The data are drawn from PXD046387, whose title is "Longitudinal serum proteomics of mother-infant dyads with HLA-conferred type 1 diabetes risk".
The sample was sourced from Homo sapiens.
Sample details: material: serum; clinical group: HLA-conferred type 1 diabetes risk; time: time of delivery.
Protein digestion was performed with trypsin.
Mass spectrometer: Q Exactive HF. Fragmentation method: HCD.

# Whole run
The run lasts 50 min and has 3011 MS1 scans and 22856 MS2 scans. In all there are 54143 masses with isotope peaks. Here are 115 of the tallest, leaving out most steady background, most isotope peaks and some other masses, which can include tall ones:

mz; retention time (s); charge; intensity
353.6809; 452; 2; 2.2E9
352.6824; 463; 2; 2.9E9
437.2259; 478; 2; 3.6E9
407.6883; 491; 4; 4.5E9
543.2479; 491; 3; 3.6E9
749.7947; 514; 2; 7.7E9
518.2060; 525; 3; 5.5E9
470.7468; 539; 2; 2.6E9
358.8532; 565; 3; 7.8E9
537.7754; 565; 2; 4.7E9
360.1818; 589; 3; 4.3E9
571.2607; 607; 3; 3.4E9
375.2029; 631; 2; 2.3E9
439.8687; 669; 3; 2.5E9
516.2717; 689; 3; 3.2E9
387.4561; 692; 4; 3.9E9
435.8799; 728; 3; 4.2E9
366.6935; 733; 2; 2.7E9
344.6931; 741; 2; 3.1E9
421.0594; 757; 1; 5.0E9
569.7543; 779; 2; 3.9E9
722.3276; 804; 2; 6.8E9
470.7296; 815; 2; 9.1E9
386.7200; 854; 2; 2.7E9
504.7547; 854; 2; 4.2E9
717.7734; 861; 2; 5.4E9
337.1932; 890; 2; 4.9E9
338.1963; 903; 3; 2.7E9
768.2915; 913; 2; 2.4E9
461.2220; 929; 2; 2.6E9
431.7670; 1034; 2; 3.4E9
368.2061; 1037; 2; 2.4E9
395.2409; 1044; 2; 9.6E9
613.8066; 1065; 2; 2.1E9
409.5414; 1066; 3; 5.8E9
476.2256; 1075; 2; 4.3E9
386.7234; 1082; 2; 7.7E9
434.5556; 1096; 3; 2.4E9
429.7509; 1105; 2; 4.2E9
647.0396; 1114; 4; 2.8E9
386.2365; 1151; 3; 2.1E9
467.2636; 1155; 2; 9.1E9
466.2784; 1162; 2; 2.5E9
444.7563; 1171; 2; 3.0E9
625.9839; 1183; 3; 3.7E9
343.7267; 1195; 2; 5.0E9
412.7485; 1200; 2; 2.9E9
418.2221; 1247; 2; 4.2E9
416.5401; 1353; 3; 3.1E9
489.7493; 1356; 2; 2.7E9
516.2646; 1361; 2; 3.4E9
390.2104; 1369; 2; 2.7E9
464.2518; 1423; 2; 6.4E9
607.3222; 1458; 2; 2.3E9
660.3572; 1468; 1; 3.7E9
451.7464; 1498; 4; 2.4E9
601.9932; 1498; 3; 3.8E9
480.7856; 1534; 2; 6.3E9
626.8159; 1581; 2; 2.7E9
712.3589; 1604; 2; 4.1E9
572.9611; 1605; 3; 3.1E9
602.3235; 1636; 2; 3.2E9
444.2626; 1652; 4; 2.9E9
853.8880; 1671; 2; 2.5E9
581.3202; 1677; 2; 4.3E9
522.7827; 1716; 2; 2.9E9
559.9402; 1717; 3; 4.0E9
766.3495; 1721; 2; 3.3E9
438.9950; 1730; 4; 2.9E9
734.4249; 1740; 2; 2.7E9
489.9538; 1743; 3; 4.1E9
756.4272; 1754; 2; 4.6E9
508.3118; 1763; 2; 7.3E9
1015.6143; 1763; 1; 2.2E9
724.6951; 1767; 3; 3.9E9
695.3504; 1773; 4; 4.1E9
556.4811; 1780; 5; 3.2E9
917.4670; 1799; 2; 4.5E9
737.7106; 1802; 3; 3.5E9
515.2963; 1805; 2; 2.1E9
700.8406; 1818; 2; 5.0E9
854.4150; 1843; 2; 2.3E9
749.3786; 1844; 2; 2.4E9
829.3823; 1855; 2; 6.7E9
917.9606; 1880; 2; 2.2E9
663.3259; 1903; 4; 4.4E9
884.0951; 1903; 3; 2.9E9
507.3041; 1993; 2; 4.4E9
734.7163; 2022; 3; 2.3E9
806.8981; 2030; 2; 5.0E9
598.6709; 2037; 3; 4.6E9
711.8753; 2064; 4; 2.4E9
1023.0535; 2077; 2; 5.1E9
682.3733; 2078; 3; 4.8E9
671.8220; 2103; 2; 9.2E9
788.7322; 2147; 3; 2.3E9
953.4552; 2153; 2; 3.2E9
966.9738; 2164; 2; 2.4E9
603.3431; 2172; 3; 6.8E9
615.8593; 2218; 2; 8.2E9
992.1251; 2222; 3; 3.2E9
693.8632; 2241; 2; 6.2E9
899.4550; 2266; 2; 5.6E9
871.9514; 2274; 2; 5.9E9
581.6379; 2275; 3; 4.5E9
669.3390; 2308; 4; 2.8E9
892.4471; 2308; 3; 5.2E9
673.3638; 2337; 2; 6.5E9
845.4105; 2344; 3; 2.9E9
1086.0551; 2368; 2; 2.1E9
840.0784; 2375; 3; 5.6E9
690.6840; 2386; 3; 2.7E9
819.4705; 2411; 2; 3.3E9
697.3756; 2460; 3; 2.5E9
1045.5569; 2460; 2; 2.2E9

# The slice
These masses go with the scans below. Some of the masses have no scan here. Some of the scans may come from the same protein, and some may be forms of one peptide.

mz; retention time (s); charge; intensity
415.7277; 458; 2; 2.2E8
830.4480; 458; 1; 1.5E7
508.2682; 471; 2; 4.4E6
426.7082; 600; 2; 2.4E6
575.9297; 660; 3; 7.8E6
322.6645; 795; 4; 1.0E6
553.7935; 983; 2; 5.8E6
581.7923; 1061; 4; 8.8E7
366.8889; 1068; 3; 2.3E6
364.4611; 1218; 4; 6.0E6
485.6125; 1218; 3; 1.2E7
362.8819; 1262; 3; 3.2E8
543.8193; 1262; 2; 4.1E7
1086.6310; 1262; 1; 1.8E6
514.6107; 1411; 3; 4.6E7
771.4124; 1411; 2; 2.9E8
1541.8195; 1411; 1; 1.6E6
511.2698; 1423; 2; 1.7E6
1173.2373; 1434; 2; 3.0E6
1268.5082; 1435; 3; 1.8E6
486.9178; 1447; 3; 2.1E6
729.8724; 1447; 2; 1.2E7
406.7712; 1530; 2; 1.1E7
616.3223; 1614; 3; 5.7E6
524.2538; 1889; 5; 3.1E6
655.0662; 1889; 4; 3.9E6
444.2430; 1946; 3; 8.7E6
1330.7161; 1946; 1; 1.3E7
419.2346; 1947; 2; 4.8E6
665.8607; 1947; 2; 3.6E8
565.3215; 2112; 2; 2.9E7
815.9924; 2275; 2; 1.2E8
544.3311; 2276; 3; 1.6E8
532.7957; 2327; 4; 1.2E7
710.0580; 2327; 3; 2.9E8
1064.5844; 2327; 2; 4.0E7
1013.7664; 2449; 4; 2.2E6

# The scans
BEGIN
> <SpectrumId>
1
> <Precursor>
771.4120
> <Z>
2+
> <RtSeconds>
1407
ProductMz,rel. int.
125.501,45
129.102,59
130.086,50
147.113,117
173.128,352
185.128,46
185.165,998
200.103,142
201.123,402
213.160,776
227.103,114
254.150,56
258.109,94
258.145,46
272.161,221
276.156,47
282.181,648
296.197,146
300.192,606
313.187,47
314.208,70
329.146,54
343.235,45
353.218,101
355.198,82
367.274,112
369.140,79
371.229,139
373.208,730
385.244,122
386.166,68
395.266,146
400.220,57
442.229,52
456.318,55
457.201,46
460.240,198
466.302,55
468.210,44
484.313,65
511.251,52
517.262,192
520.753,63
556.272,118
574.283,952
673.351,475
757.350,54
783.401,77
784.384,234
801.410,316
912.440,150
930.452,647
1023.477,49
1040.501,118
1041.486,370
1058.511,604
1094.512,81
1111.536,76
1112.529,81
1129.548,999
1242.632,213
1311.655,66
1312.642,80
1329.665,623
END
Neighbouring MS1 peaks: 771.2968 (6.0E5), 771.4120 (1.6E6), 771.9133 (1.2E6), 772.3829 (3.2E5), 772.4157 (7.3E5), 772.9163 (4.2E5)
Peak labels:
- y11, 1129.548
- a2, 185.165
- y6, 574.283
- b2, 213.160
- y3, 373.208
- b3-18, 282.181
- y9, 930.452
- y13, 1329.665
- b3, 300.192
- y10, 1058.511
- y7, 673.351
- internal LS, 201.123
- y10-17, 1041.486
- internal LS-28, 173.128
- y8, 801.410
- y8-17, 784.384
- internal SLA, 272.161
- y12, 1242.632
- y4, 460.240
- y5, 517.262
- y9-18, 912.440
- b4-18, 395.266
- internal LSL-18, 296.197
- internal AQ, 200.103
- internal LSLA, 385.244
- y6-18, 556.272
- y10-18, 1040.501
- y1, 147.113
- internal PE, 227.103
- internal QE, 258.109
- y3-18, 355.198
- y11-17, 1112.529
- y13-17, 1312.642
- y8-18, 783.401
- y11-18, 1111.536
- internal LSL, 314.208
- internal QEQ, 386.166
- y13-18, 1311.655
- b5, 484.313
- y10-18(2+), 520.753
- y1-18, 129.102
- internal SLAQ, 400.220
- internal SLA-18, 254.150
- b5-18, 466.302
- a5, 456.318
- internal AQE, 329.146
- y4-18, 442.229
- y1-17, 130.086
- y2, 276.156
- internal LAQ, 313.187
- y2-18, 258.145
- internal AQEQ, 457.201
- internal LA, 185.128
Ranking: {"VLSLAQEQVGGSPEK": "99%"}

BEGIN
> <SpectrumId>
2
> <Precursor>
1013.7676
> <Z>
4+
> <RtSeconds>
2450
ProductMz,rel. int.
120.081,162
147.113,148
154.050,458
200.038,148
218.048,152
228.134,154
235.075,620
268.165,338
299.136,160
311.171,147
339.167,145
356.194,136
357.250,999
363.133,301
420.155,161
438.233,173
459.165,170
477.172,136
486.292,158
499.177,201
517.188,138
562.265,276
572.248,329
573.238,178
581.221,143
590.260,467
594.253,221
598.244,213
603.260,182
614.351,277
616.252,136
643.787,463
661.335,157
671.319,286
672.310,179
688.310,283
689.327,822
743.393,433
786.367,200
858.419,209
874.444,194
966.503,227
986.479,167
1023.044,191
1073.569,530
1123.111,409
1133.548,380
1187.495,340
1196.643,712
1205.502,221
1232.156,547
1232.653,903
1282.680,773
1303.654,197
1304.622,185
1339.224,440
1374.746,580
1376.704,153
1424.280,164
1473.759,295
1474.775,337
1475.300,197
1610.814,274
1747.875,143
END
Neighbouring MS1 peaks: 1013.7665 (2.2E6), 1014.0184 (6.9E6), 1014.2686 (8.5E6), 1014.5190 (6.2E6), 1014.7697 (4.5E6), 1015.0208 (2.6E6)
Peak labels:
- y3, 357.250
- y23(2+) M+1, 1232.653
- b7, 689.327
- y24(2+), 1282.680
- y22(2+), 1196.643
- b2, 235.075
- y26(2+), 1374.746
- y23(2+), 1232.156
- y20(2+), 1073.569
- b6, 590.260
- y25(2+), 1339.224
- y7, 743.393
- y21(2+), 1123.111
- y10, 1133.548
- b12-18, 1187.495
- b6-18, 572.248
- b3, 363.133
- y14, 1473.759
- b7-18, 671.319
- y6, 614.351
- a6, 562.265
- y15, 1610.814
- y18(2+), 966.503
- b12, 1205.502
- y8, 858.419
- y12, 1303.654
- y16(2+), 874.444
- y19(2+), 1023.044
- b6-17, 573.238
- b5-18, 459.165
- y9, 986.479
- y27(2+), 1424.280
- imm. F, 120.081
- b4, 420.155
- b3-64, 299.136
- y4, 486.292
- a7, 661.335
- internal GGL, 228.134
- y1, 147.113
- y16, 1747.875
- b5, 477.172
- internal QGGL, 356.194
Ranking: {"SM[+15.9949]QGGLVGNDETVALTAFVTIALHHGLAVFQDEGAEPLK": "99%"}

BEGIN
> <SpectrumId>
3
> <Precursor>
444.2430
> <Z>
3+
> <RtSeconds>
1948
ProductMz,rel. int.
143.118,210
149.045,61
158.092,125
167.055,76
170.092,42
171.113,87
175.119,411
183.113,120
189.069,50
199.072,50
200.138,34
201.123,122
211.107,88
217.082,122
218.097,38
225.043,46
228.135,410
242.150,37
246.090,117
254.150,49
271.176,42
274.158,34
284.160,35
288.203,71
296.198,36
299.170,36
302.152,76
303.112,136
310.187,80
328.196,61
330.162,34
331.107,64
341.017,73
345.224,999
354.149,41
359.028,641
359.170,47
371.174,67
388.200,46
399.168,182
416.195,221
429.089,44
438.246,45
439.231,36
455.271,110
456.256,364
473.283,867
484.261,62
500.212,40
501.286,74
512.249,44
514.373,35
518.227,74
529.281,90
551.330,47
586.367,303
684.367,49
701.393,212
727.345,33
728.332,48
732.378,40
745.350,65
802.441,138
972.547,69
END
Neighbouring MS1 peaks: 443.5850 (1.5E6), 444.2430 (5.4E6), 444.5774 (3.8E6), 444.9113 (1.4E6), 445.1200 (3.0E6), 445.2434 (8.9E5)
Peak labels:
- y3, 345.224
- y4, 473.283
- y1, 175.119
- b2, 228.135
- y4-17, 456.256
- y5, 586.367
- b4, 416.195
- y6, 701.393
- internal GI-28, 143.118
- b4-17, 399.168
- y7, 802.441
- internal NMG, 303.112
- y1-17, 158.092
- internal TD, 217.082
- internal NM, 246.090
- y4-18, 455.271
- b5, 529.281
- b2-17, 211.107
- internal GI, 171.113
- internal MGI, 302.152
- a5, 501.286
- y2, 288.203
- y9, 972.547
- b7, 745.350
- y3-17, 328.196
- internal TD-18, 199.072
- internal MG, 189.069
- y6-17, 684.367
- b7-17, 728.332
- b3, 359.170
- a4, 388.200
- b5-17, 512.249
- y2-17, 271.176
- internal NM-28, 218.097
- internal LQ, 242.150
- internal LQG, 299.170
- a2, 200.138
- b7-18, 727.345
Ranking: {"LNMGITDLQGLR": "99%"}

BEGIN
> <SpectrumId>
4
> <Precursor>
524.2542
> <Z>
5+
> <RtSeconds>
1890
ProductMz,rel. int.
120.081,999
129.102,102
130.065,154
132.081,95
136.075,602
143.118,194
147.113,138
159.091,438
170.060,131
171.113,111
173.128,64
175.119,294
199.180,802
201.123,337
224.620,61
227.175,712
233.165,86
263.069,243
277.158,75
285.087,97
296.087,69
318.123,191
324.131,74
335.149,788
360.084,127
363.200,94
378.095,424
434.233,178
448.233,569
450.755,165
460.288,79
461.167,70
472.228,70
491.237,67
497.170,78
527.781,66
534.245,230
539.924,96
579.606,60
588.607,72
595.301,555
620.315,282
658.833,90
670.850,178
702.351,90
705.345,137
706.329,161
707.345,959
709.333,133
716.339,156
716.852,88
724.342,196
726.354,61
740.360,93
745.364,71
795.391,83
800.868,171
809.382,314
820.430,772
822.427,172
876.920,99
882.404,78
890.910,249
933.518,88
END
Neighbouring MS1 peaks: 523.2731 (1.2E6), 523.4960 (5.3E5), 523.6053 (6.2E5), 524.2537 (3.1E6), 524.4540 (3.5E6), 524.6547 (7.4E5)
Peak labels:
- imm. F, 120.081
- b11-18(2+), 707.345
- internal IL-28, 199.180
- y2, 335.149
- internal IL, 227.175
- imm. Y, 136.075
- y3, 448.233
- y4, 595.301
- imm. W, 159.091
- b13(2+), 809.382
- y1, 175.119
- b14(2+), 890.910
- y5, 724.342
- y2-17, 318.123
- b13-17(2+), 800.868
- y5-18, 706.329
- b13(3+), 539.924
- b14-17(2+), 882.404
- internal HGE, 324.131
- y3(2+), 224.620
Ranking: {"WDFDNRPHILHGEYIEFIC[+57.0215]R": "90%"}

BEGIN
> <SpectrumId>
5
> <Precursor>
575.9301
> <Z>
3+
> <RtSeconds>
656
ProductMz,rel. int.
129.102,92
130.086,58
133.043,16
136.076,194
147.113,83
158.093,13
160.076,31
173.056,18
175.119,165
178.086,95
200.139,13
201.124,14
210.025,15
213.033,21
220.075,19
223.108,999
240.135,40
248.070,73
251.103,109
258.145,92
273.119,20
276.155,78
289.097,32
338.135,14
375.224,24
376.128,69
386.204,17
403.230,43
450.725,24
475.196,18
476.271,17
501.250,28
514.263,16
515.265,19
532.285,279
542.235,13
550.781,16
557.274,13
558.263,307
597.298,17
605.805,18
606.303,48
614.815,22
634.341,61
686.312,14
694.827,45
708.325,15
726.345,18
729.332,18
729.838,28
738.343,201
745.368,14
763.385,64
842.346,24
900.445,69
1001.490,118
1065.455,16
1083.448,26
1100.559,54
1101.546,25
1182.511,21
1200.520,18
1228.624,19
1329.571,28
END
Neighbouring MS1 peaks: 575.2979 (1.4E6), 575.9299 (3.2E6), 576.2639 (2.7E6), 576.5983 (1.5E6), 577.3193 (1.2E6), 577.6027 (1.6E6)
Peak labels:
- a2, 223.108
- y13(2+), 738.343
- imm. Y, 136.076
- y9, 1001.490
- b2, 251.103
- y2-18, 258.145
- y1-18, 129.102
- y1, 147.113
- y2, 276.155
- internal SC[+57.0215], 248.070
- y8, 900.445
- internal SC[+57.0215]Q, 376.128
- y7, 763.385
- y1-17, 130.086
- y10, 1100.559
- y11-17(2+), 606.303
- y12(2+), 694.827
- internal C[+57.0215]Q, 289.097
- y13-17(2+), 729.838
- y9(2+), 501.250
- y8(2+), 450.725
- y3, 375.224
- y11(2+), 614.815
- internal SC[+57.0215]-28, 220.075
- y11, 1228.624
- y13-18(2+), 729.332
- internal SC[+57.0215]QV, 475.196
- y11-18(2+), 605.805
- y4, 476.271
- imm. C(cam), 133.043
- y10(2+), 550.781
- b3, 338.135
- y7-18, 745.368
- internal VT, 201.124
- y12-17(2+), 686.312
Ranking: {"SYSC[+57.0215]QVTHE[+14.0157]GSTVEK": "25%"}

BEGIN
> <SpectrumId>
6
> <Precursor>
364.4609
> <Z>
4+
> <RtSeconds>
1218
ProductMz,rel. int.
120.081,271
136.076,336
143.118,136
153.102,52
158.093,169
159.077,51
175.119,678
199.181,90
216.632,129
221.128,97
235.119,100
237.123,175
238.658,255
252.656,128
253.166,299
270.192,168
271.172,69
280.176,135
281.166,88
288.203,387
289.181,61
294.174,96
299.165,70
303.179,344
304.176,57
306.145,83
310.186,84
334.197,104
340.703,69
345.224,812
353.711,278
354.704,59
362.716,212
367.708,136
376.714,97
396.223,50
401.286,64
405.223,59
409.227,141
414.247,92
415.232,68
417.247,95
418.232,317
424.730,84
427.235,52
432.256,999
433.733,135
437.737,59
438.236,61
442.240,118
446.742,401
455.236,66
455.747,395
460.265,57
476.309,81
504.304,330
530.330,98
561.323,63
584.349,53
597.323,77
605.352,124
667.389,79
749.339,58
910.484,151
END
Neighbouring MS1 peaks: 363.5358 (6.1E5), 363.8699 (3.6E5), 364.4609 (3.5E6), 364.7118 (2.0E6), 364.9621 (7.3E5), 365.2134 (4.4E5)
Peak labels:
- y4, 432.256
- y3, 345.224
- y1, 175.119
- b8-18(2+), 446.742
- b8(2+), 455.747
- y2, 288.203
- b5(2+), 303.179
- b4, 504.304
- b7-18(2+), 418.232
- b2-17, 253.166
- imm. F, 120.081
- y1-17, 158.093
- b2, 270.192
- b8, 910.484
- b6-18(2+), 367.708
- y4(2+), 216.632
- b4(2+), 252.656
- b5, 605.352
- internal PH, 235.119
- b6(2+), 376.714
- b5-18(2+), 294.174
- y4-18, 414.247
- internal FTG, 306.145
- a4, 476.309
- y4-17, 415.232
- y6-18, 584.349
- b7(2+), 427.235
- internal TG, 159.077
Ranking: {"IRPHTFTGLSGLR": "99%"}

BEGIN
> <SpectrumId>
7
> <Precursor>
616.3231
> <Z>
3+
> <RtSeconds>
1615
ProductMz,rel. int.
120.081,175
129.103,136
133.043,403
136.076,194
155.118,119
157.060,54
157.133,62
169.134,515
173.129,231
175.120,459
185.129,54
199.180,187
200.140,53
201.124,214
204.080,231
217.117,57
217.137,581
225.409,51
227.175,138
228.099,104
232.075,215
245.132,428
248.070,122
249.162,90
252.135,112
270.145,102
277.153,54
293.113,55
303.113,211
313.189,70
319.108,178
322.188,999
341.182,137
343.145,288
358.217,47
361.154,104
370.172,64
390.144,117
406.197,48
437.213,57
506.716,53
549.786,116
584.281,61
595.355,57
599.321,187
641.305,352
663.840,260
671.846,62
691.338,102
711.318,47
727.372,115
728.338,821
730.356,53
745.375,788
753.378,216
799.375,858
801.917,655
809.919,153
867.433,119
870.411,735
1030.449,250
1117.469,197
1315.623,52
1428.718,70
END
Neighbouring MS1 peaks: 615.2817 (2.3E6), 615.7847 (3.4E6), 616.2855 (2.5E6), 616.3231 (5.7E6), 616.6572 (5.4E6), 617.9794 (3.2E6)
Peak labels:
- y13(2+), 745.375
- y14(2+), 801.917
- a2, 217.137
- y1, 175.120
- b2, 245.132
- y12(2+), 663.840
- imm. Y, 136.076
- y11(2+), 599.321
- internal PSGV, 341.182
- y15(2+), 867.433
- y10(2+), 549.786
- y7, 727.372
- y3-17, 370.172
- internal IYE, 406.197
- b3, 358.217
Ranking: {"LMIYEVSNR[+14.0157]PSGVPDR": "85%"}

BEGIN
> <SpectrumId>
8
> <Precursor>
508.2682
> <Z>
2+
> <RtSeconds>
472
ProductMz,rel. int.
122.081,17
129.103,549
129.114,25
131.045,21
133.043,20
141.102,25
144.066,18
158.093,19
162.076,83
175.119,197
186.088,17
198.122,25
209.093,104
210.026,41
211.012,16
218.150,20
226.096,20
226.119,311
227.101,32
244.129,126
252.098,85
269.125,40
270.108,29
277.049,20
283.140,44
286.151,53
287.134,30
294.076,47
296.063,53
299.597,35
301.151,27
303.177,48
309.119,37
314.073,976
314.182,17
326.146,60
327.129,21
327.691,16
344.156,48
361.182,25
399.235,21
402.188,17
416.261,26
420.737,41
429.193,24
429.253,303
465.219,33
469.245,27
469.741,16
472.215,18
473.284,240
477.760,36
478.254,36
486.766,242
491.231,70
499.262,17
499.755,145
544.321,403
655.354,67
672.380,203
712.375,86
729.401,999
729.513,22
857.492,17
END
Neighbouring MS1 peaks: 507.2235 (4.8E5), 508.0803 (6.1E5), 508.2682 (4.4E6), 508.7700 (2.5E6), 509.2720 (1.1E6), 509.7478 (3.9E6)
Peak labels:
- y7, 729.401
- y5, 544.321
- y8(2+), 429.253
- y4, 473.284
- y6, 672.380
- y1, 175.119
- parent-17(2+), 499.755
- y7-17, 712.375
- y6-17, 655.354
- b3-18, 326.146
- y2-17, 286.151
- b3, 344.156
- y2, 303.177
- y8-17(2+), 420.737
- b2-18, 269.125
- b2, 287.134
- b2-17, 270.108
- y3, 416.261
- imm. R, 129.114
- y3-17, 399.235
- a1, 131.045
- b3-17, 327.129
- y1-17, 158.093
- b4, 472.215
- internal KGQ, 314.182
- y8, 857.492
- parent-18(2+), 499.262
- internal GQ, 186.088
Ranking: {"[+43.0058]-DKGQAGLQR": "90%"}

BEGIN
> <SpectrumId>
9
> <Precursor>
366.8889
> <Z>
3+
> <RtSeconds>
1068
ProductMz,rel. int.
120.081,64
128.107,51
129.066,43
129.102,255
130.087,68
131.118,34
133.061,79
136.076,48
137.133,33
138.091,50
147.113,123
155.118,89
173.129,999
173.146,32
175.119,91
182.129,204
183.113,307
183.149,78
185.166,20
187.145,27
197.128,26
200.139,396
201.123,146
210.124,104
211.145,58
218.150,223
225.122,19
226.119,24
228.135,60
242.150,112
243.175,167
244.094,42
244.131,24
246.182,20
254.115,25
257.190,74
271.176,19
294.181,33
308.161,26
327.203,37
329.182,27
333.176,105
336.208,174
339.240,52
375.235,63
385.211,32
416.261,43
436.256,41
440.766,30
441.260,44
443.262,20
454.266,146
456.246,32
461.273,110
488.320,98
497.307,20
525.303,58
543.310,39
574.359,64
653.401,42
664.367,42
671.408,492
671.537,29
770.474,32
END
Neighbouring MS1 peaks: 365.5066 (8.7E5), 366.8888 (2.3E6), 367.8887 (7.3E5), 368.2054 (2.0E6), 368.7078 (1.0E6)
Peak labels:
- a2, 173.129
- y6, 671.408
- y2-18, 200.139
- b2-18, 183.113
- y1-18, 129.102
- y2, 218.150
- y6(2+), 336.208
- internal PLKD, 454.266
- b2, 201.123
- y1, 147.113
- internal LQ, 242.150
- y4, 461.273
- y3, 333.176
- internal PL-28, 183.149
- y1-17, 130.087
- y5, 574.359
- b7-17(2+), 375.235
- internal QV, 228.135
- internal PL, 211.145
- b5, 525.303
- internal PLK, 339.240
- b8(2+), 441.260
- y6-18, 653.401
- y6-18(2+), 327.203
- y7, 770.474
- y8-18(2+), 440.766
- b3, 329.182
- internal VP, 197.128
- internal KD, 244.131
- y9-18(2+), 497.307
- y4-18, 443.262
Ranking: {"SLQVPLKDAK": "99%"}

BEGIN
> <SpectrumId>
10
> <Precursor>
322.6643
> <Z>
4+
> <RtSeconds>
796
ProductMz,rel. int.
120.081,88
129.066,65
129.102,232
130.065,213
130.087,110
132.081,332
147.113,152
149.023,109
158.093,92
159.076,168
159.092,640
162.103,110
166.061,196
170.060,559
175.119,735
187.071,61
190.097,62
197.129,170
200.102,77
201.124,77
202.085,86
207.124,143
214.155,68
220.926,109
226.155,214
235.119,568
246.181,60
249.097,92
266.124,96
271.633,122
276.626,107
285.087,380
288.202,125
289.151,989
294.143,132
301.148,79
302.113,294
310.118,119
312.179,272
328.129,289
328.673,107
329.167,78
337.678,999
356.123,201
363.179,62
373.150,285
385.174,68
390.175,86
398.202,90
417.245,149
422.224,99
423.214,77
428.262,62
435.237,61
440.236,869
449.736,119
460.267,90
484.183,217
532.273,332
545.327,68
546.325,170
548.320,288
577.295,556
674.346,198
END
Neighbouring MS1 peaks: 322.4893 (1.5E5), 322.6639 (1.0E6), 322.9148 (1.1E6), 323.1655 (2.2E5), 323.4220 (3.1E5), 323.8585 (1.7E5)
Peak labels:
- y5(2+), 337.678
- y4(2+), 289.151
- y3, 440.236
- y1, 175.119
- imm. W, 159.092
- internal PH, 235.119
- y4, 577.295
- b2, 302.113
- b3, 373.150
- y2, 312.179
- b4-17, 484.183
- y5, 674.346
- internal DA-28, 159.076
- internal PH-28, 207.124
- y7-17(2+), 449.736
- y3-18, 422.224
- internal HQ, 266.124
- y1-17, 158.093
- y5-17(2+), 329.167
- internal AQ, 200.102
- y3-17, 423.214
- internal PHQ, 363.179
- internal DA, 187.071
Ranking: {"WDAQIPHQHR": "99%"}

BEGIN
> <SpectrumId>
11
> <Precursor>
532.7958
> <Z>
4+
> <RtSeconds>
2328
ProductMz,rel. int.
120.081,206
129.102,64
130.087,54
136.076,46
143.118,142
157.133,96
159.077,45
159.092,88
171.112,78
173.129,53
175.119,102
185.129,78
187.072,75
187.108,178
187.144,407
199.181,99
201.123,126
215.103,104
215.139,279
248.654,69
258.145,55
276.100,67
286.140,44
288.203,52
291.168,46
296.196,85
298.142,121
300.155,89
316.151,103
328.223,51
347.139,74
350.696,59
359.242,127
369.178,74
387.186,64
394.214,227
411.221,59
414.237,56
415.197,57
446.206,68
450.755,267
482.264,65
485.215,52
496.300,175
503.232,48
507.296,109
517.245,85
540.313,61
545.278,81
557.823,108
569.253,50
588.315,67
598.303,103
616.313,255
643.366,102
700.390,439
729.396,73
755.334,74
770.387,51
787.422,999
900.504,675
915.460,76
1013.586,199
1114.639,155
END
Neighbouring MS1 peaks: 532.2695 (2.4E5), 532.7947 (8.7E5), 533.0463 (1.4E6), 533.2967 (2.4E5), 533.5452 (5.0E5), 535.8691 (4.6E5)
Peak labels:
- y7, 787.422
- y8, 900.504
- y6, 700.390
- internal TL-28, 187.144
- internal TL, 215.139
- y8(2+), 450.755
- b7, 616.313
- y7(2+), 394.214
- imm. F, 120.081
- y9, 1013.586
- internal DV-28, 187.108
- y4, 496.300
- y10, 1114.639
- internal GL-28, 143.118
- y3, 359.242
- internal LS, 201.123
- internal DVT-18, 298.142
- y9(2+), 507.296
- y10(2+), 557.823
- internal DV, 215.103
- internal DVT, 316.151
- b7-18, 598.303
- y5, 643.366
- y1, 175.119
- internal AI-28, 157.133
- internal IAD, 300.155
- b6, 545.278
- internal GL, 171.112
- internal AI, 185.129
- b10, 915.460
- internal AD, 187.072
- internal SGMA, 347.139
- b8, 729.396
- y4(2+), 248.654
- a7, 588.315
- internal SGM, 276.100
- internal ADVT, 387.186
- a2, 129.102
- y6(2+), 350.696
- b5, 414.237
- internal GLS, 258.145
- internal LS-28, 173.129
- y2, 288.203
- y7-17, 770.387
- internal TLL, 328.223
- internal AD-28, 159.077
- internal ADV, 286.140
Ranking: {"VGLSGMAIADVTLLSGFHALR": "99%"}

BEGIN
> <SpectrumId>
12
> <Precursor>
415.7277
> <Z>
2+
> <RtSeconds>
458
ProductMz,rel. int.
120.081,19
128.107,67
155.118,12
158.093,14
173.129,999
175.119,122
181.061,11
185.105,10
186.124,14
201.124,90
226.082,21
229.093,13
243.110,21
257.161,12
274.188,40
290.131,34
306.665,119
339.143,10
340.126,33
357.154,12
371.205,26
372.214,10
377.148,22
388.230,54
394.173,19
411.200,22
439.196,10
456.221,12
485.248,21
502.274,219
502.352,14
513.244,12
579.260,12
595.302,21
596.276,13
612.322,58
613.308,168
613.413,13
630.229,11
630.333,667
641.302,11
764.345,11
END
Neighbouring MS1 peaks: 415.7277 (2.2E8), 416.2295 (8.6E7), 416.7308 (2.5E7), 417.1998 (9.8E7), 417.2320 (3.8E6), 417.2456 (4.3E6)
Peak labels:
- a2, 173.129
- y5, 630.333
- y4, 502.274
- y5-17, 613.308
- y1, 175.119
- b2, 201.124
- y3, 388.230
- y2, 274.188
- y3-17, 371.205
- y4-17, 485.248
- internal QN, 243.110
- y1-17, 158.093
- internal NN, 229.093
- y2-17, 257.161
- internal QNNV, 456.221
- internal QNN, 357.154
- y6(2+), 372.214
Ranking: {"SIQNNVR": "99%"}

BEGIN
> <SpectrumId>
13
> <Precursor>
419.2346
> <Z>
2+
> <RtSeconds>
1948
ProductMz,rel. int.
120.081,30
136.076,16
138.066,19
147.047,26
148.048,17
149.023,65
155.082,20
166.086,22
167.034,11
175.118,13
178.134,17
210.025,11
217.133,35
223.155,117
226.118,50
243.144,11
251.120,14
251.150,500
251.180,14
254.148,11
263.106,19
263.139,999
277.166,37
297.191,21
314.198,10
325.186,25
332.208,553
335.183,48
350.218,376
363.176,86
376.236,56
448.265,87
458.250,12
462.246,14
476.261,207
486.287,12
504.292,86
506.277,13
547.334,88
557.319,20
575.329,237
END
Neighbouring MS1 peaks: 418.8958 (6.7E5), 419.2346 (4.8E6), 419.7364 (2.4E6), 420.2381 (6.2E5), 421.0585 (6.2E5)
Peak labels:
- y2, 263.139
- b3-18, 332.208
- b2, 251.150
- b3, 350.218
- b6, 575.329
- a2, 223.155
- a6, 547.334
- b5, 504.292
- internal PGA, 226.118
- imm. F, 120.081
- internal VPGA, 325.186
- y1, 166.086
- b6-18, 557.319
- internal PG, 155.082
- internal VPG, 254.148
Ranking: {"HLVPGAPF": "95%"}

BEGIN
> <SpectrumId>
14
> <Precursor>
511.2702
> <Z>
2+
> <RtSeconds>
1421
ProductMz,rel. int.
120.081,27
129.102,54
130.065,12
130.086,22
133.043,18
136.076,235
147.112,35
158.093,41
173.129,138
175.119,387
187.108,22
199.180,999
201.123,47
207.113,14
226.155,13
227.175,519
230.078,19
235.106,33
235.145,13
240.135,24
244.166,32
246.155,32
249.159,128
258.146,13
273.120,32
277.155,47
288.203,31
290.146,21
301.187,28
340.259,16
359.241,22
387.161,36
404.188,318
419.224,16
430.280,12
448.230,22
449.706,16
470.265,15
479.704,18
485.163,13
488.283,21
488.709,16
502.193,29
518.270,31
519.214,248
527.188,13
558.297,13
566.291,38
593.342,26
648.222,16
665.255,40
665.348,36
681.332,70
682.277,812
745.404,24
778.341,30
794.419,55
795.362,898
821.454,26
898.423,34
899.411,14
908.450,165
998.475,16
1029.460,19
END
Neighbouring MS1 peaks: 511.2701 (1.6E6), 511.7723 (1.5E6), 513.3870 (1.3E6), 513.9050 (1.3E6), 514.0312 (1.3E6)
Peak labels:
- a2, 199.180
- y6, 795.362
- b2, 227.175
- y1, 175.119
- imm. Y, 136.076
- y7, 908.450
- internal YL-28, 249.159
- internal YL, 277.155
- y1-17, 158.093
- y4, 566.291
- y2-17, 273.120
- y6-17, 778.341
- y2, 290.146
- internal ND, 230.078
Ranking: {"LLNDYLN[+0.9840]R": "99%"}

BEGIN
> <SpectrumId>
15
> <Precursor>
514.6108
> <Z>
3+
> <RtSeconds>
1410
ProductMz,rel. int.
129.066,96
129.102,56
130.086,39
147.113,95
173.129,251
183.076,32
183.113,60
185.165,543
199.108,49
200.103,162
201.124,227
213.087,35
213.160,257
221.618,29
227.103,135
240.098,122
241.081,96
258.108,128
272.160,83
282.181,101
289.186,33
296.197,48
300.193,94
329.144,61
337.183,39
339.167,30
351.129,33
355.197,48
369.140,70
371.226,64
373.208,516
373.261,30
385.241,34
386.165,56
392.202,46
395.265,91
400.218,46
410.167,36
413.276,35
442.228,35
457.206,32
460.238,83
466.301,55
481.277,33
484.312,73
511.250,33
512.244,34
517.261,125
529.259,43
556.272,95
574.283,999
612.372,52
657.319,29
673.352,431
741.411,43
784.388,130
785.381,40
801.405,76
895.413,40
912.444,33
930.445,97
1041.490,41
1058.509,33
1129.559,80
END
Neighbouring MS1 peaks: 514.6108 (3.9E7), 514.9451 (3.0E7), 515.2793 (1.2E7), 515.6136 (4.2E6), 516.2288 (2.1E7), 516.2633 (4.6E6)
The same neutral mass as scan 1, at another charge and at about the same time. The peaks in common include that scan's y3, y4, y5, y6, y7, y8, y9 and y10.
Peak labels:
- y6, 574.283
- a2, 185.165
- y3, 373.208
- y7, 673.352
- b2, 213.160
- internal LS-28, 173.129
- internal LS, 201.124
- internal AQ, 200.103
- internal PE, 227.103
- y8-17, 784.388
- internal QE, 258.108
- y5, 517.261
- internal QE-18, 240.098
- b3-18, 282.181
- y9, 930.445
- y6-18, 556.272
- y1, 147.113
- b3, 300.193
- b4-18, 395.265
- internal SLA, 272.160
- y4, 460.238
- y8, 801.405
- b5, 484.312
- internal AQE, 329.144
- internal LS-18, 183.113
- y1-18, 129.102
- internal QEQ, 386.165
- b5-18, 466.301
- b6, 612.372
- internal PE-28, 199.108
- y3-18, 355.197
- y8-18(2+), 392.202
- internal SLAQ, 400.218
- b7, 741.411
- y10-17, 1041.490
- y7(2+), 337.183
- y1-17, 130.086
- b4, 413.276
- y4-18, 442.228
- y9-18, 912.444
- y10, 1058.509
- internal AQEQ, 457.206
- y4-18(2+), 221.618
Ranking: {"VLSLAQEQVGGSPEK": "99%"}

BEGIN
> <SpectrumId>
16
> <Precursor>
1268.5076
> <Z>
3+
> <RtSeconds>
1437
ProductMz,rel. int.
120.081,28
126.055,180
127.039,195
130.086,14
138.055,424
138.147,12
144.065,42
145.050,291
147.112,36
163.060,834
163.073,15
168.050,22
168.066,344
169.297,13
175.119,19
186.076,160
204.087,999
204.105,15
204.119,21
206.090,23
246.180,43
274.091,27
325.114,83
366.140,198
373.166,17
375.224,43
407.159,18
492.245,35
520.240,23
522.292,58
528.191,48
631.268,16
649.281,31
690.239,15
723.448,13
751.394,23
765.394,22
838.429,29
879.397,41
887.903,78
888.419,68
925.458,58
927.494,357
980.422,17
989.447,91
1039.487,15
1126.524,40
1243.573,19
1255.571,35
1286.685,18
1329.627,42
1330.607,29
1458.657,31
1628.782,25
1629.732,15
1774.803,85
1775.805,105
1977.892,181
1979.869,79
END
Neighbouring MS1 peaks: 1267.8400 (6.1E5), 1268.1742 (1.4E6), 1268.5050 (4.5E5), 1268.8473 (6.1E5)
Peak labels:
- ox HexNAc, 204.087
- ox HexNAc fragment, 138.055
- ox HexNAc-2H2O, 168.066
- ox HexHexNAc, 366.140
- Y1, 1977.892
- ox HexNAc-H2O, 186.076
- Y0 M+1, 1775.805
- Y1(2+), 989.447
- Y0, 1774.803
- Y0(2+), 887.903
- y8, 925.458
- y4, 522.292
- ox Hex2HexNAc, 528.191
- y2, 246.180
- y3, 375.224
- ox HexNAc fragment, 144.065
- y10, 1126.524
- y1, 147.112
- a5, 492.245
- y11, 1255.571
- b6, 649.281
- y7, 838.429
- imm. F, 120.081
- b5, 520.240
- y6, 751.394
- b4, 407.159
- b6-18, 631.268
- y9, 1039.487
- y1-17, 130.086
Ranking: {"FSDGLESN[+2026.6870]SSTQFEVK with an M+2 precursor": "90%"}

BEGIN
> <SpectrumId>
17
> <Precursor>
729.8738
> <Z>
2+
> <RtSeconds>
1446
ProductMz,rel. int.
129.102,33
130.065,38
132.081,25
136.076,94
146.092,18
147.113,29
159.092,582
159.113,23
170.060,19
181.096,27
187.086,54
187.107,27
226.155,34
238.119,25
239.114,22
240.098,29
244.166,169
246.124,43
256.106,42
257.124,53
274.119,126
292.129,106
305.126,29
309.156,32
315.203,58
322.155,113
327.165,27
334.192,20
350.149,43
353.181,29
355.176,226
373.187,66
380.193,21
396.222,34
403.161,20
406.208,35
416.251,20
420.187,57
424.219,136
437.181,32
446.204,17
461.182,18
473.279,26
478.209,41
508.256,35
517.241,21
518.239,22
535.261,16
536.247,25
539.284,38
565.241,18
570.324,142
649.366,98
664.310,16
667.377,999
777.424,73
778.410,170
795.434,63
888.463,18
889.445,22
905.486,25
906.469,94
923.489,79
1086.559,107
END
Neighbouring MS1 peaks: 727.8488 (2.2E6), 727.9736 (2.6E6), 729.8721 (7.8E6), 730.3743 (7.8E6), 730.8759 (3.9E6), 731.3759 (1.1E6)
Peak labels:
- y7, 667.377
- imm. W, 159.092
- b3-18, 355.176
- y8-17, 778.410
- y2, 244.166
- y6, 570.324
- internal PPGTA, 424.219
- internal SW, 274.119
- internal WY-28, 322.155
- y10, 1086.559
- internal YQ, 292.129
- y7-18, 649.366
- imm. Y, 136.076
- y9-17, 906.469
- y9, 923.489
- y8-18, 777.424
- b3, 373.187
- y8, 795.434
- y3, 315.203
- internal YQQ, 420.187
- internal QQ, 257.124
- internal WY, 350.149
- internal SW-28, 246.124
- internal SW-18, 256.106
- internal WYQ, 478.209
- a4, 508.256
- y2-18, 226.155
- y1-18, 129.102
- internal SWY, 437.181
- y1, 147.113
- internal PPGT, 353.181
- b2, 187.107
- internal PGTA, 327.165
- y9-18, 905.486
- b4, 536.247
- a2, 159.113
- b4-18, 518.239
- internal QPPG, 380.193
- internal YQQP, 517.241
- y7(2+), 334.192
- y4, 416.251
- internal SWYQ, 565.241
- b5, 664.310
Ranking: {"VSWYQQPPGTAPK": "99%"}

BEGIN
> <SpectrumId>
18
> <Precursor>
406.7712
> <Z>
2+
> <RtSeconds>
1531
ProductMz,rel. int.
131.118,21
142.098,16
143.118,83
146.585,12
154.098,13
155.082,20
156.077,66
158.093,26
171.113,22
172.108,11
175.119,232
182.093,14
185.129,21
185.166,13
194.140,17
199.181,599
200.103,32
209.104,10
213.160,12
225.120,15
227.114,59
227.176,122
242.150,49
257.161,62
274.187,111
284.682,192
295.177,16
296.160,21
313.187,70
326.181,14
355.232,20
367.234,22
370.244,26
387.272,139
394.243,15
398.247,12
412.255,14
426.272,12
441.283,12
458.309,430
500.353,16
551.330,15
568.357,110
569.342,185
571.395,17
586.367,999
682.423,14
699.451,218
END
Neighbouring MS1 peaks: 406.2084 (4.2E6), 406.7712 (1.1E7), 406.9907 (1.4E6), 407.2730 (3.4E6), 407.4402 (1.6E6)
Peak labels:
- y5, 586.367
- a2, 199.181
- y4, 458.309
- y1, 175.119
- y6, 699.451
- y5-17, 569.342
- y3, 387.272
- b2, 227.176
- y2, 274.187
- internal LQA, 313.187
- y2-17, 257.161
- internal LQ, 242.150
- internal QA, 200.103
- y1-17, 158.093
- y3-17, 370.244
- internal AL, 185.129
- b3, 355.232
- y6-17, 682.423
- internal QALV, 412.255
- internal LV-28, 185.166
- b4, 426.272
- internal LV, 213.160
- y4-17, 441.283
- internal QA-28, 172.108
Ranking: {"LLQALVR": "99%"}

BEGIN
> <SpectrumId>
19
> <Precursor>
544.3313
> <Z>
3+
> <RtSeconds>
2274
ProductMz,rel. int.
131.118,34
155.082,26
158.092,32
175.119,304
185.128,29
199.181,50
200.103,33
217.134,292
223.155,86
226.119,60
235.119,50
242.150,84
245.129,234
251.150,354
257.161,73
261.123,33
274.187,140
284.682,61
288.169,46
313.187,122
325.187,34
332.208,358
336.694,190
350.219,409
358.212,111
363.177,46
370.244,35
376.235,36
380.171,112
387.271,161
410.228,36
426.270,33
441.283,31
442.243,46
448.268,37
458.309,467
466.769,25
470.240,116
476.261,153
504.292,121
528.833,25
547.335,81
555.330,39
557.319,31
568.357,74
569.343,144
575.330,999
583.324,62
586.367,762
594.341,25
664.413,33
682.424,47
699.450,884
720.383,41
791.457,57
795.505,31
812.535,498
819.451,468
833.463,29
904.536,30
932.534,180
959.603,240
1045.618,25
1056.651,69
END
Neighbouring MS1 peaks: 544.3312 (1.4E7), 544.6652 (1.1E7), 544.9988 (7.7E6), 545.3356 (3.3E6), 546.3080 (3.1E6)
Compared with scan 13, this peptide measures about 793.52 Da heavier. The peaks in common include that scan's b2, b3, b5 and b6. Moved by the same mass: scan 13's y1 to 959.603 (y8 here), y2 to 1056.651 (y9 here).
Peak labels:
- b6, 575.330
- y6, 699.450
- y5, 586.367
- y7, 812.535
- b8, 819.451
- y4, 458.309
- b3, 350.219
- b3-18, 332.208
- b2, 251.150
- y1, 175.119
- internal PF-28, 217.134
- y8, 959.603
- internal PF, 245.129
- b7(2+), 336.694
- b9, 932.534
- y3, 387.271
- y5-17, 569.343
- y2, 274.187
- internal LQA, 313.187
- b5, 504.292
- internal PGAPF, 470.240
- internal PFL, 358.212
- a2, 223.155
- internal LQ, 242.150
- a6, 547.335
- y2-17, 257.161
- y9, 1056.651
- internal PGAPFL, 583.324
- internal PGA, 226.119
- a8, 791.457
- y6-17, 682.424
- b6(2+), 288.169
- b8(2+), 410.228
- y3-17, 370.244
- internal VPGA, 325.187
- internal LLQA, 426.270
- internal QA, 200.103
- y1-17, 158.092
- b6-18, 557.319
- y4-17, 441.283
- y7-17, 795.505
- a9, 904.536
- internal AL, 185.128
- internal PG, 155.082
- y9(2+), 528.833
- b9(2+), 466.769
- b10, 1045.618
Ranking: {"HLVPGAPFLLQALVR": "99%"}

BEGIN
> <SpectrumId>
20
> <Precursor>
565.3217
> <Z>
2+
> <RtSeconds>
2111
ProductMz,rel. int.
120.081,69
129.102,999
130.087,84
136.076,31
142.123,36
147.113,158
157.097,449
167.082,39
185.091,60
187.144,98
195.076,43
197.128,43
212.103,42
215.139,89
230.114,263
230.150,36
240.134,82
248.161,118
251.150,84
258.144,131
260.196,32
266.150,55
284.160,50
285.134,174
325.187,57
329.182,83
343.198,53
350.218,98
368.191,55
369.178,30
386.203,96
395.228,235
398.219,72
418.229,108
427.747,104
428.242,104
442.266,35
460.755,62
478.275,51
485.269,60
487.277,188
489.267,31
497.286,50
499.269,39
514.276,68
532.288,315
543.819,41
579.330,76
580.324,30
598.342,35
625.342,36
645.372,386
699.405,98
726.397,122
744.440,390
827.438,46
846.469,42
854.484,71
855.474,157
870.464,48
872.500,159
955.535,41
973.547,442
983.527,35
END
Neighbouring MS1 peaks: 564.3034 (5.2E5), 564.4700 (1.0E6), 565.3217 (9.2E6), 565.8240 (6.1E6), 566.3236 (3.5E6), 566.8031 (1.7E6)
Peak labels:
- a1, 129.102
- b1, 157.097
- y8, 973.547
- y6, 744.440
- y5, 645.372
- y4, 532.288
- internal TQ, 230.114
- y3, 395.228
- y8(2+), 487.277
- internal HF, 285.134
- y7, 872.500
- y1, 147.113
- y7-17, 855.474
- b2, 258.144
- y2, 248.161
- y7-18(2+), 427.747
- y7-17(2+), 428.242
- internal VLH, 350.218
- b3, 386.203
- internal LH, 251.150
- y1-17, 130.087
- internal TQV, 329.182
- b2-18, 240.134
- internal LHF, 398.219
- y7-18, 854.484
- imm. F, 120.081
- y4-18, 514.276
- b4, 485.269
- b3-18, 368.191
- y8-18(2+), 478.275
- internal VLHF, 497.286
- internal TQ-18, 212.103
- y8-18, 955.535
- internal LHFT, 499.269
- a2, 230.150
- internal TQVL, 442.266
- b8, 983.527
- b3-17, 369.178
Ranking: {"[+43.0058]-ITQVLHFTK": "85%"}

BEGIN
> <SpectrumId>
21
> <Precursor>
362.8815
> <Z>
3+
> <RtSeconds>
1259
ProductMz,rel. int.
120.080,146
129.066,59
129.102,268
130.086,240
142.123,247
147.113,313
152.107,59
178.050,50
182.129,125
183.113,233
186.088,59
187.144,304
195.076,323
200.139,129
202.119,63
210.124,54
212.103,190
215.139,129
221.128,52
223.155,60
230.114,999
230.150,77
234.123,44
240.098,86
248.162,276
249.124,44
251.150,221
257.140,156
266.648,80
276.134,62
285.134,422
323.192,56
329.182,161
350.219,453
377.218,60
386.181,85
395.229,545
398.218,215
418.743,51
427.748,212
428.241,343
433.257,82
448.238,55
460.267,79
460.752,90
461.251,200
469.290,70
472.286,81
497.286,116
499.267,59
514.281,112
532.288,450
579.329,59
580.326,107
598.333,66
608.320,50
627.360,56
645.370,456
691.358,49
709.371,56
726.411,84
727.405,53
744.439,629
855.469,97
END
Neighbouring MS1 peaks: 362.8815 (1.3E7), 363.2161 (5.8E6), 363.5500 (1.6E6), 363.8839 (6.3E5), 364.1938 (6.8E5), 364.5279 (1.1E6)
Relative to scan 20, the neutral mass is about 43.01 Da lighter. Recurring here: that scan's y1, y2, y3, y4, y5 and y6. Moved by the same mass: that scan's b2 to 215.139.
Peak labels:
- internal TQ, 230.114
- y6, 744.439
- y3, 395.229
- y5, 645.370
- internal VLH, 350.219
- y4, 532.288
- internal HF, 285.134
- y7-17(2+), 428.241
- y1, 147.113
- a2, 187.144
- y2, 248.162
- y1-18, 129.102
- y1-17, 130.086
- internal LH, 251.150
- internal LHF, 398.218
- y7-18(2+), 427.748
- internal TQ-18, 212.103
- internal TQV, 329.182
- internal HF-28, 257.140
- imm. F, 120.080
- b2, 215.139
- internal VLHF, 497.286
- y4-18, 514.281
- y7-17, 855.469
- internal HFT, 386.181
- y4(2+), 266.648
- y2-18, 230.150
- internal TQ-28, 202.119
- y3-18, 377.218
- internal LH-28, 223.155
- internal LHFT, 499.267
- y5-18, 627.360
- y5(2+), 323.192
- internal FT-28, 221.128
- internal FT, 249.124
Ranking: {"ITQVLHFTK": "99%"}

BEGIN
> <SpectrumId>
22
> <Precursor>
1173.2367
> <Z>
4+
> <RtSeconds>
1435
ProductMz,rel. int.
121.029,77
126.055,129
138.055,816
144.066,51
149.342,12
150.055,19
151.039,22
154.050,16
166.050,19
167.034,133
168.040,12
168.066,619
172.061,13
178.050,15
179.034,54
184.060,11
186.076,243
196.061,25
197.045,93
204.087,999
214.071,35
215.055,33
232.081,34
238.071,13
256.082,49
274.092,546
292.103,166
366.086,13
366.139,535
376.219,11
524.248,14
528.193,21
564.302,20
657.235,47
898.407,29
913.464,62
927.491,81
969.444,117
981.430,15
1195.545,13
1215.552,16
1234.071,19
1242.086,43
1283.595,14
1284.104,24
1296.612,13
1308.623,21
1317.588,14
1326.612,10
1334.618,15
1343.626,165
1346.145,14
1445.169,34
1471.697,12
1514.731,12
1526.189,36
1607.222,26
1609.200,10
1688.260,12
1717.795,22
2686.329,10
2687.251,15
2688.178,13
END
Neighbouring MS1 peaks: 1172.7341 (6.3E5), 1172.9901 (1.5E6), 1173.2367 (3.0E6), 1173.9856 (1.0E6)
Peak labels:
- ox HexNAc, 204.087
- ox HexNAc fragment, 138.055
- ox HexNAc-2H2O, 168.066
- ox NeuAc-H2O, 274.092
- ox HexHexNAc, 366.139
- ox HexNAc-H2O, 186.076
- ox NeuAc, 292.103
- Y1(2+), 1343.626
- b8, 969.444
- ox HexNAc fragment, 144.066
- ox HexHexNAcNeuAc, 657.235
- Y0(2+), 1242.086
- Y3(2+), 1526.189
- Y2(2+), 1445.169
- b7, 898.407
- Y4(2+), 1607.222
- ox Hex2HexNAc, 528.193
- b11, 1308.623
- y5, 564.302
- b4, 524.248
- b10, 1195.545
- b12, 1471.697
- Y5(2+), 1688.260
- y13, 1514.731
- y3, 376.219
Ranking: {"KEHETC[+57.0215]LAPELYNGN[+2204.7724]YSTTQK with an M+2 precursor": "90%"}

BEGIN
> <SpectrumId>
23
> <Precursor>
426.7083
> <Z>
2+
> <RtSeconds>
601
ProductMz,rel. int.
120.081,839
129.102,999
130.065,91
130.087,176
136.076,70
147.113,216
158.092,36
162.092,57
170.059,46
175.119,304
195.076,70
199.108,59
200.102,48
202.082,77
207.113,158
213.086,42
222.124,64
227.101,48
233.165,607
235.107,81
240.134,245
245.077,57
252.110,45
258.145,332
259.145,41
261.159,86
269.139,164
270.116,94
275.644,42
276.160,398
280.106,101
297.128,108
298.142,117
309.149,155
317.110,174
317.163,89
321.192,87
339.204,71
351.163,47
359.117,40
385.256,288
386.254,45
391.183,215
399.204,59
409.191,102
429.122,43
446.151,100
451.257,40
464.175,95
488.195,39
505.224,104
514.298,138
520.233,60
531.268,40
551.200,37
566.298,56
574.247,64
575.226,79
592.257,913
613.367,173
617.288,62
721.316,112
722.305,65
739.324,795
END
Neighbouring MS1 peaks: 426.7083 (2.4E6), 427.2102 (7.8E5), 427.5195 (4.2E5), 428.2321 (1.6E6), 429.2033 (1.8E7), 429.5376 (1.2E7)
Peak labels:
- y1-18, 129.102
- y5, 592.257
- imm. F, 120.081
- y6, 739.324
- a2, 233.165
- y2-18, 258.145
- y1, 147.113
- y3, 391.183
- y1-17, 130.087
- internal SND, 317.110
- internal FS-28, 207.113
- y6-18, 721.316
- y4, 505.224
- internal SNDE, 446.151
- internal FSND, 464.175
- b2, 261.159
- internal FS, 235.107
- y5-17, 575.226
- internal SN, 202.082
- y6-17, 722.305
- y5-18, 574.247
- internal DE, 245.077
- internal NDE, 359.117
- y4-17, 488.195
Ranking: {"IFSNDEK": "99%"}

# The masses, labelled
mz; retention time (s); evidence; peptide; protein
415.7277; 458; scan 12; SIQNNVR; ITIH4
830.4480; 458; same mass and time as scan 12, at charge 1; SIQNNVR; ITIH4
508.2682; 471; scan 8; [+43.0058]-DKGQAGLQR; C4B (or a close relative)
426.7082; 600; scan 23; IFSNDEK; IGHV2-26
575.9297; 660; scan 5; SYSC[+57.0215]QVTHE[+14.0157]GSTVEK (only a guess); Immunoglobulin lambda-1 light chain (P0DOX8) (or a close relative), if the peptide is right
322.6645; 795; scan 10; WDAQIPHQHR; MST1
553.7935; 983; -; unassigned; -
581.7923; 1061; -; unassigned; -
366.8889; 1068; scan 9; SLQVPLKDAK; C4B (or a close relative)
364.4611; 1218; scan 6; IRPHTFTGLSGLR; IGFALS
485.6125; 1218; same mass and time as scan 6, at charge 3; IRPHTFTGLSGLR; IGFALS
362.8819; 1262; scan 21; ITQVLHFTK; C4B (or a close relative)
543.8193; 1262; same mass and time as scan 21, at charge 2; ITQVLHFTK; C4B (or a close relative)
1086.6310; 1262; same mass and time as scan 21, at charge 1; ITQVLHFTK; C4B (or a close relative)
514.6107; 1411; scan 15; VLSLAQEQVGGSPEK; C4B (or a close relative)
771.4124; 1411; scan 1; VLSLAQEQVGGSPEK; C4B (or a close relative)
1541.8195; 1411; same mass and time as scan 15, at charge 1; VLSLAQEQVGGSPEK; C4B (or a close relative)
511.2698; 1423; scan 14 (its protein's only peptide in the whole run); LLNDYLN[+0.9840]R; RNF123 (rests on one peptide)
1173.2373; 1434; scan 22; KEHETC[+57.0215]LAPELYNGN[+2204.7724]YSTTQK with an M+2 precursor; F13B
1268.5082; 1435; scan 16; FSDGLESN[+2026.6870]SSTQFEVK with an M+2 precursor; C4B (or a close relative)
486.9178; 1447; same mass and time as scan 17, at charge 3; VSWYQQPPGTAPK; IGLV2-18
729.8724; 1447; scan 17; VSWYQQPPGTAPK; IGLV2-18
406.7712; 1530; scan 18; LLQALVR; C4B (or a close relative)
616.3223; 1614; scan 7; LMIYEVSNR[+14.0157]PSGVPDR; IGLV2-18
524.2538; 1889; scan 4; WDFDNRPHILHGEYIEFIC[+57.0215]R; F13B
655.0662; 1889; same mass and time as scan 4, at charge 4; WDFDNRPHILHGEYIEFIC[+57.0215]R; F13B
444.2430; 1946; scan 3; LNMGITDLQGLR; C4B (or a close relative)
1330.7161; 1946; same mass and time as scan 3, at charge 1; LNMGITDLQGLR; C4B (or a close relative)
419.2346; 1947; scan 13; HLVPGAPF; C4B (or a close relative)
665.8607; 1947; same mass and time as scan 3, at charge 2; LNMGITDLQGLR; C4B (or a close relative)
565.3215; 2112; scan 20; [+43.0058]-ITQVLHFTK; C4B (or a close relative)
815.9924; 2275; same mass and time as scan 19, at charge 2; HLVPGAPFLLQALVR; C4B (or a close relative)
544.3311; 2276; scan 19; HLVPGAPFLLQALVR; C4B (or a close relative)
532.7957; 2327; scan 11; VGLSGMAIADVTLLSGFHALR; C4B (or a close relative)
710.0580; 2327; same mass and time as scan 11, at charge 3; VGLSGMAIADVTLLSGFHALR; C4B (or a close relative)
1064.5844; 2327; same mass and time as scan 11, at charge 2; VGLSGMAIADVTLLSGFHALR; C4B (or a close relative)
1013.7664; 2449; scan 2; SM[+15.9949]QGGLVGNDETVALTAFVTIALHHGLAVFQDEGAEPLK; C4B (or a close relative)

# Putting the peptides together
- Scans 1, 2, 3, 8, 9, 11, 13, 15, 16, 18, 19, 20 and 21: 11 peptides of Complement C4-B (C4B, P0C0L5). These scans cover residues 86-95, 219-234, 326-337, 377-391, 748-756, 1085-1099, 1127-1165, 1478-1498 and 1647-1655 of its 1744 residues. Each could also come from a close relative.
- Scans 4 and 22: 2 peptides of Coagulation factor XIII B chain (F13B, P05160). These scans cover residues 148-168 and 598-617 of its 661 residues.
- Scans 7 and 17: 2 peptides of Immunoglobulin lambda variable 2-18 (IGLV2-18, A0A075B6J9). These scans cover residues 54-82 of its 118 residues.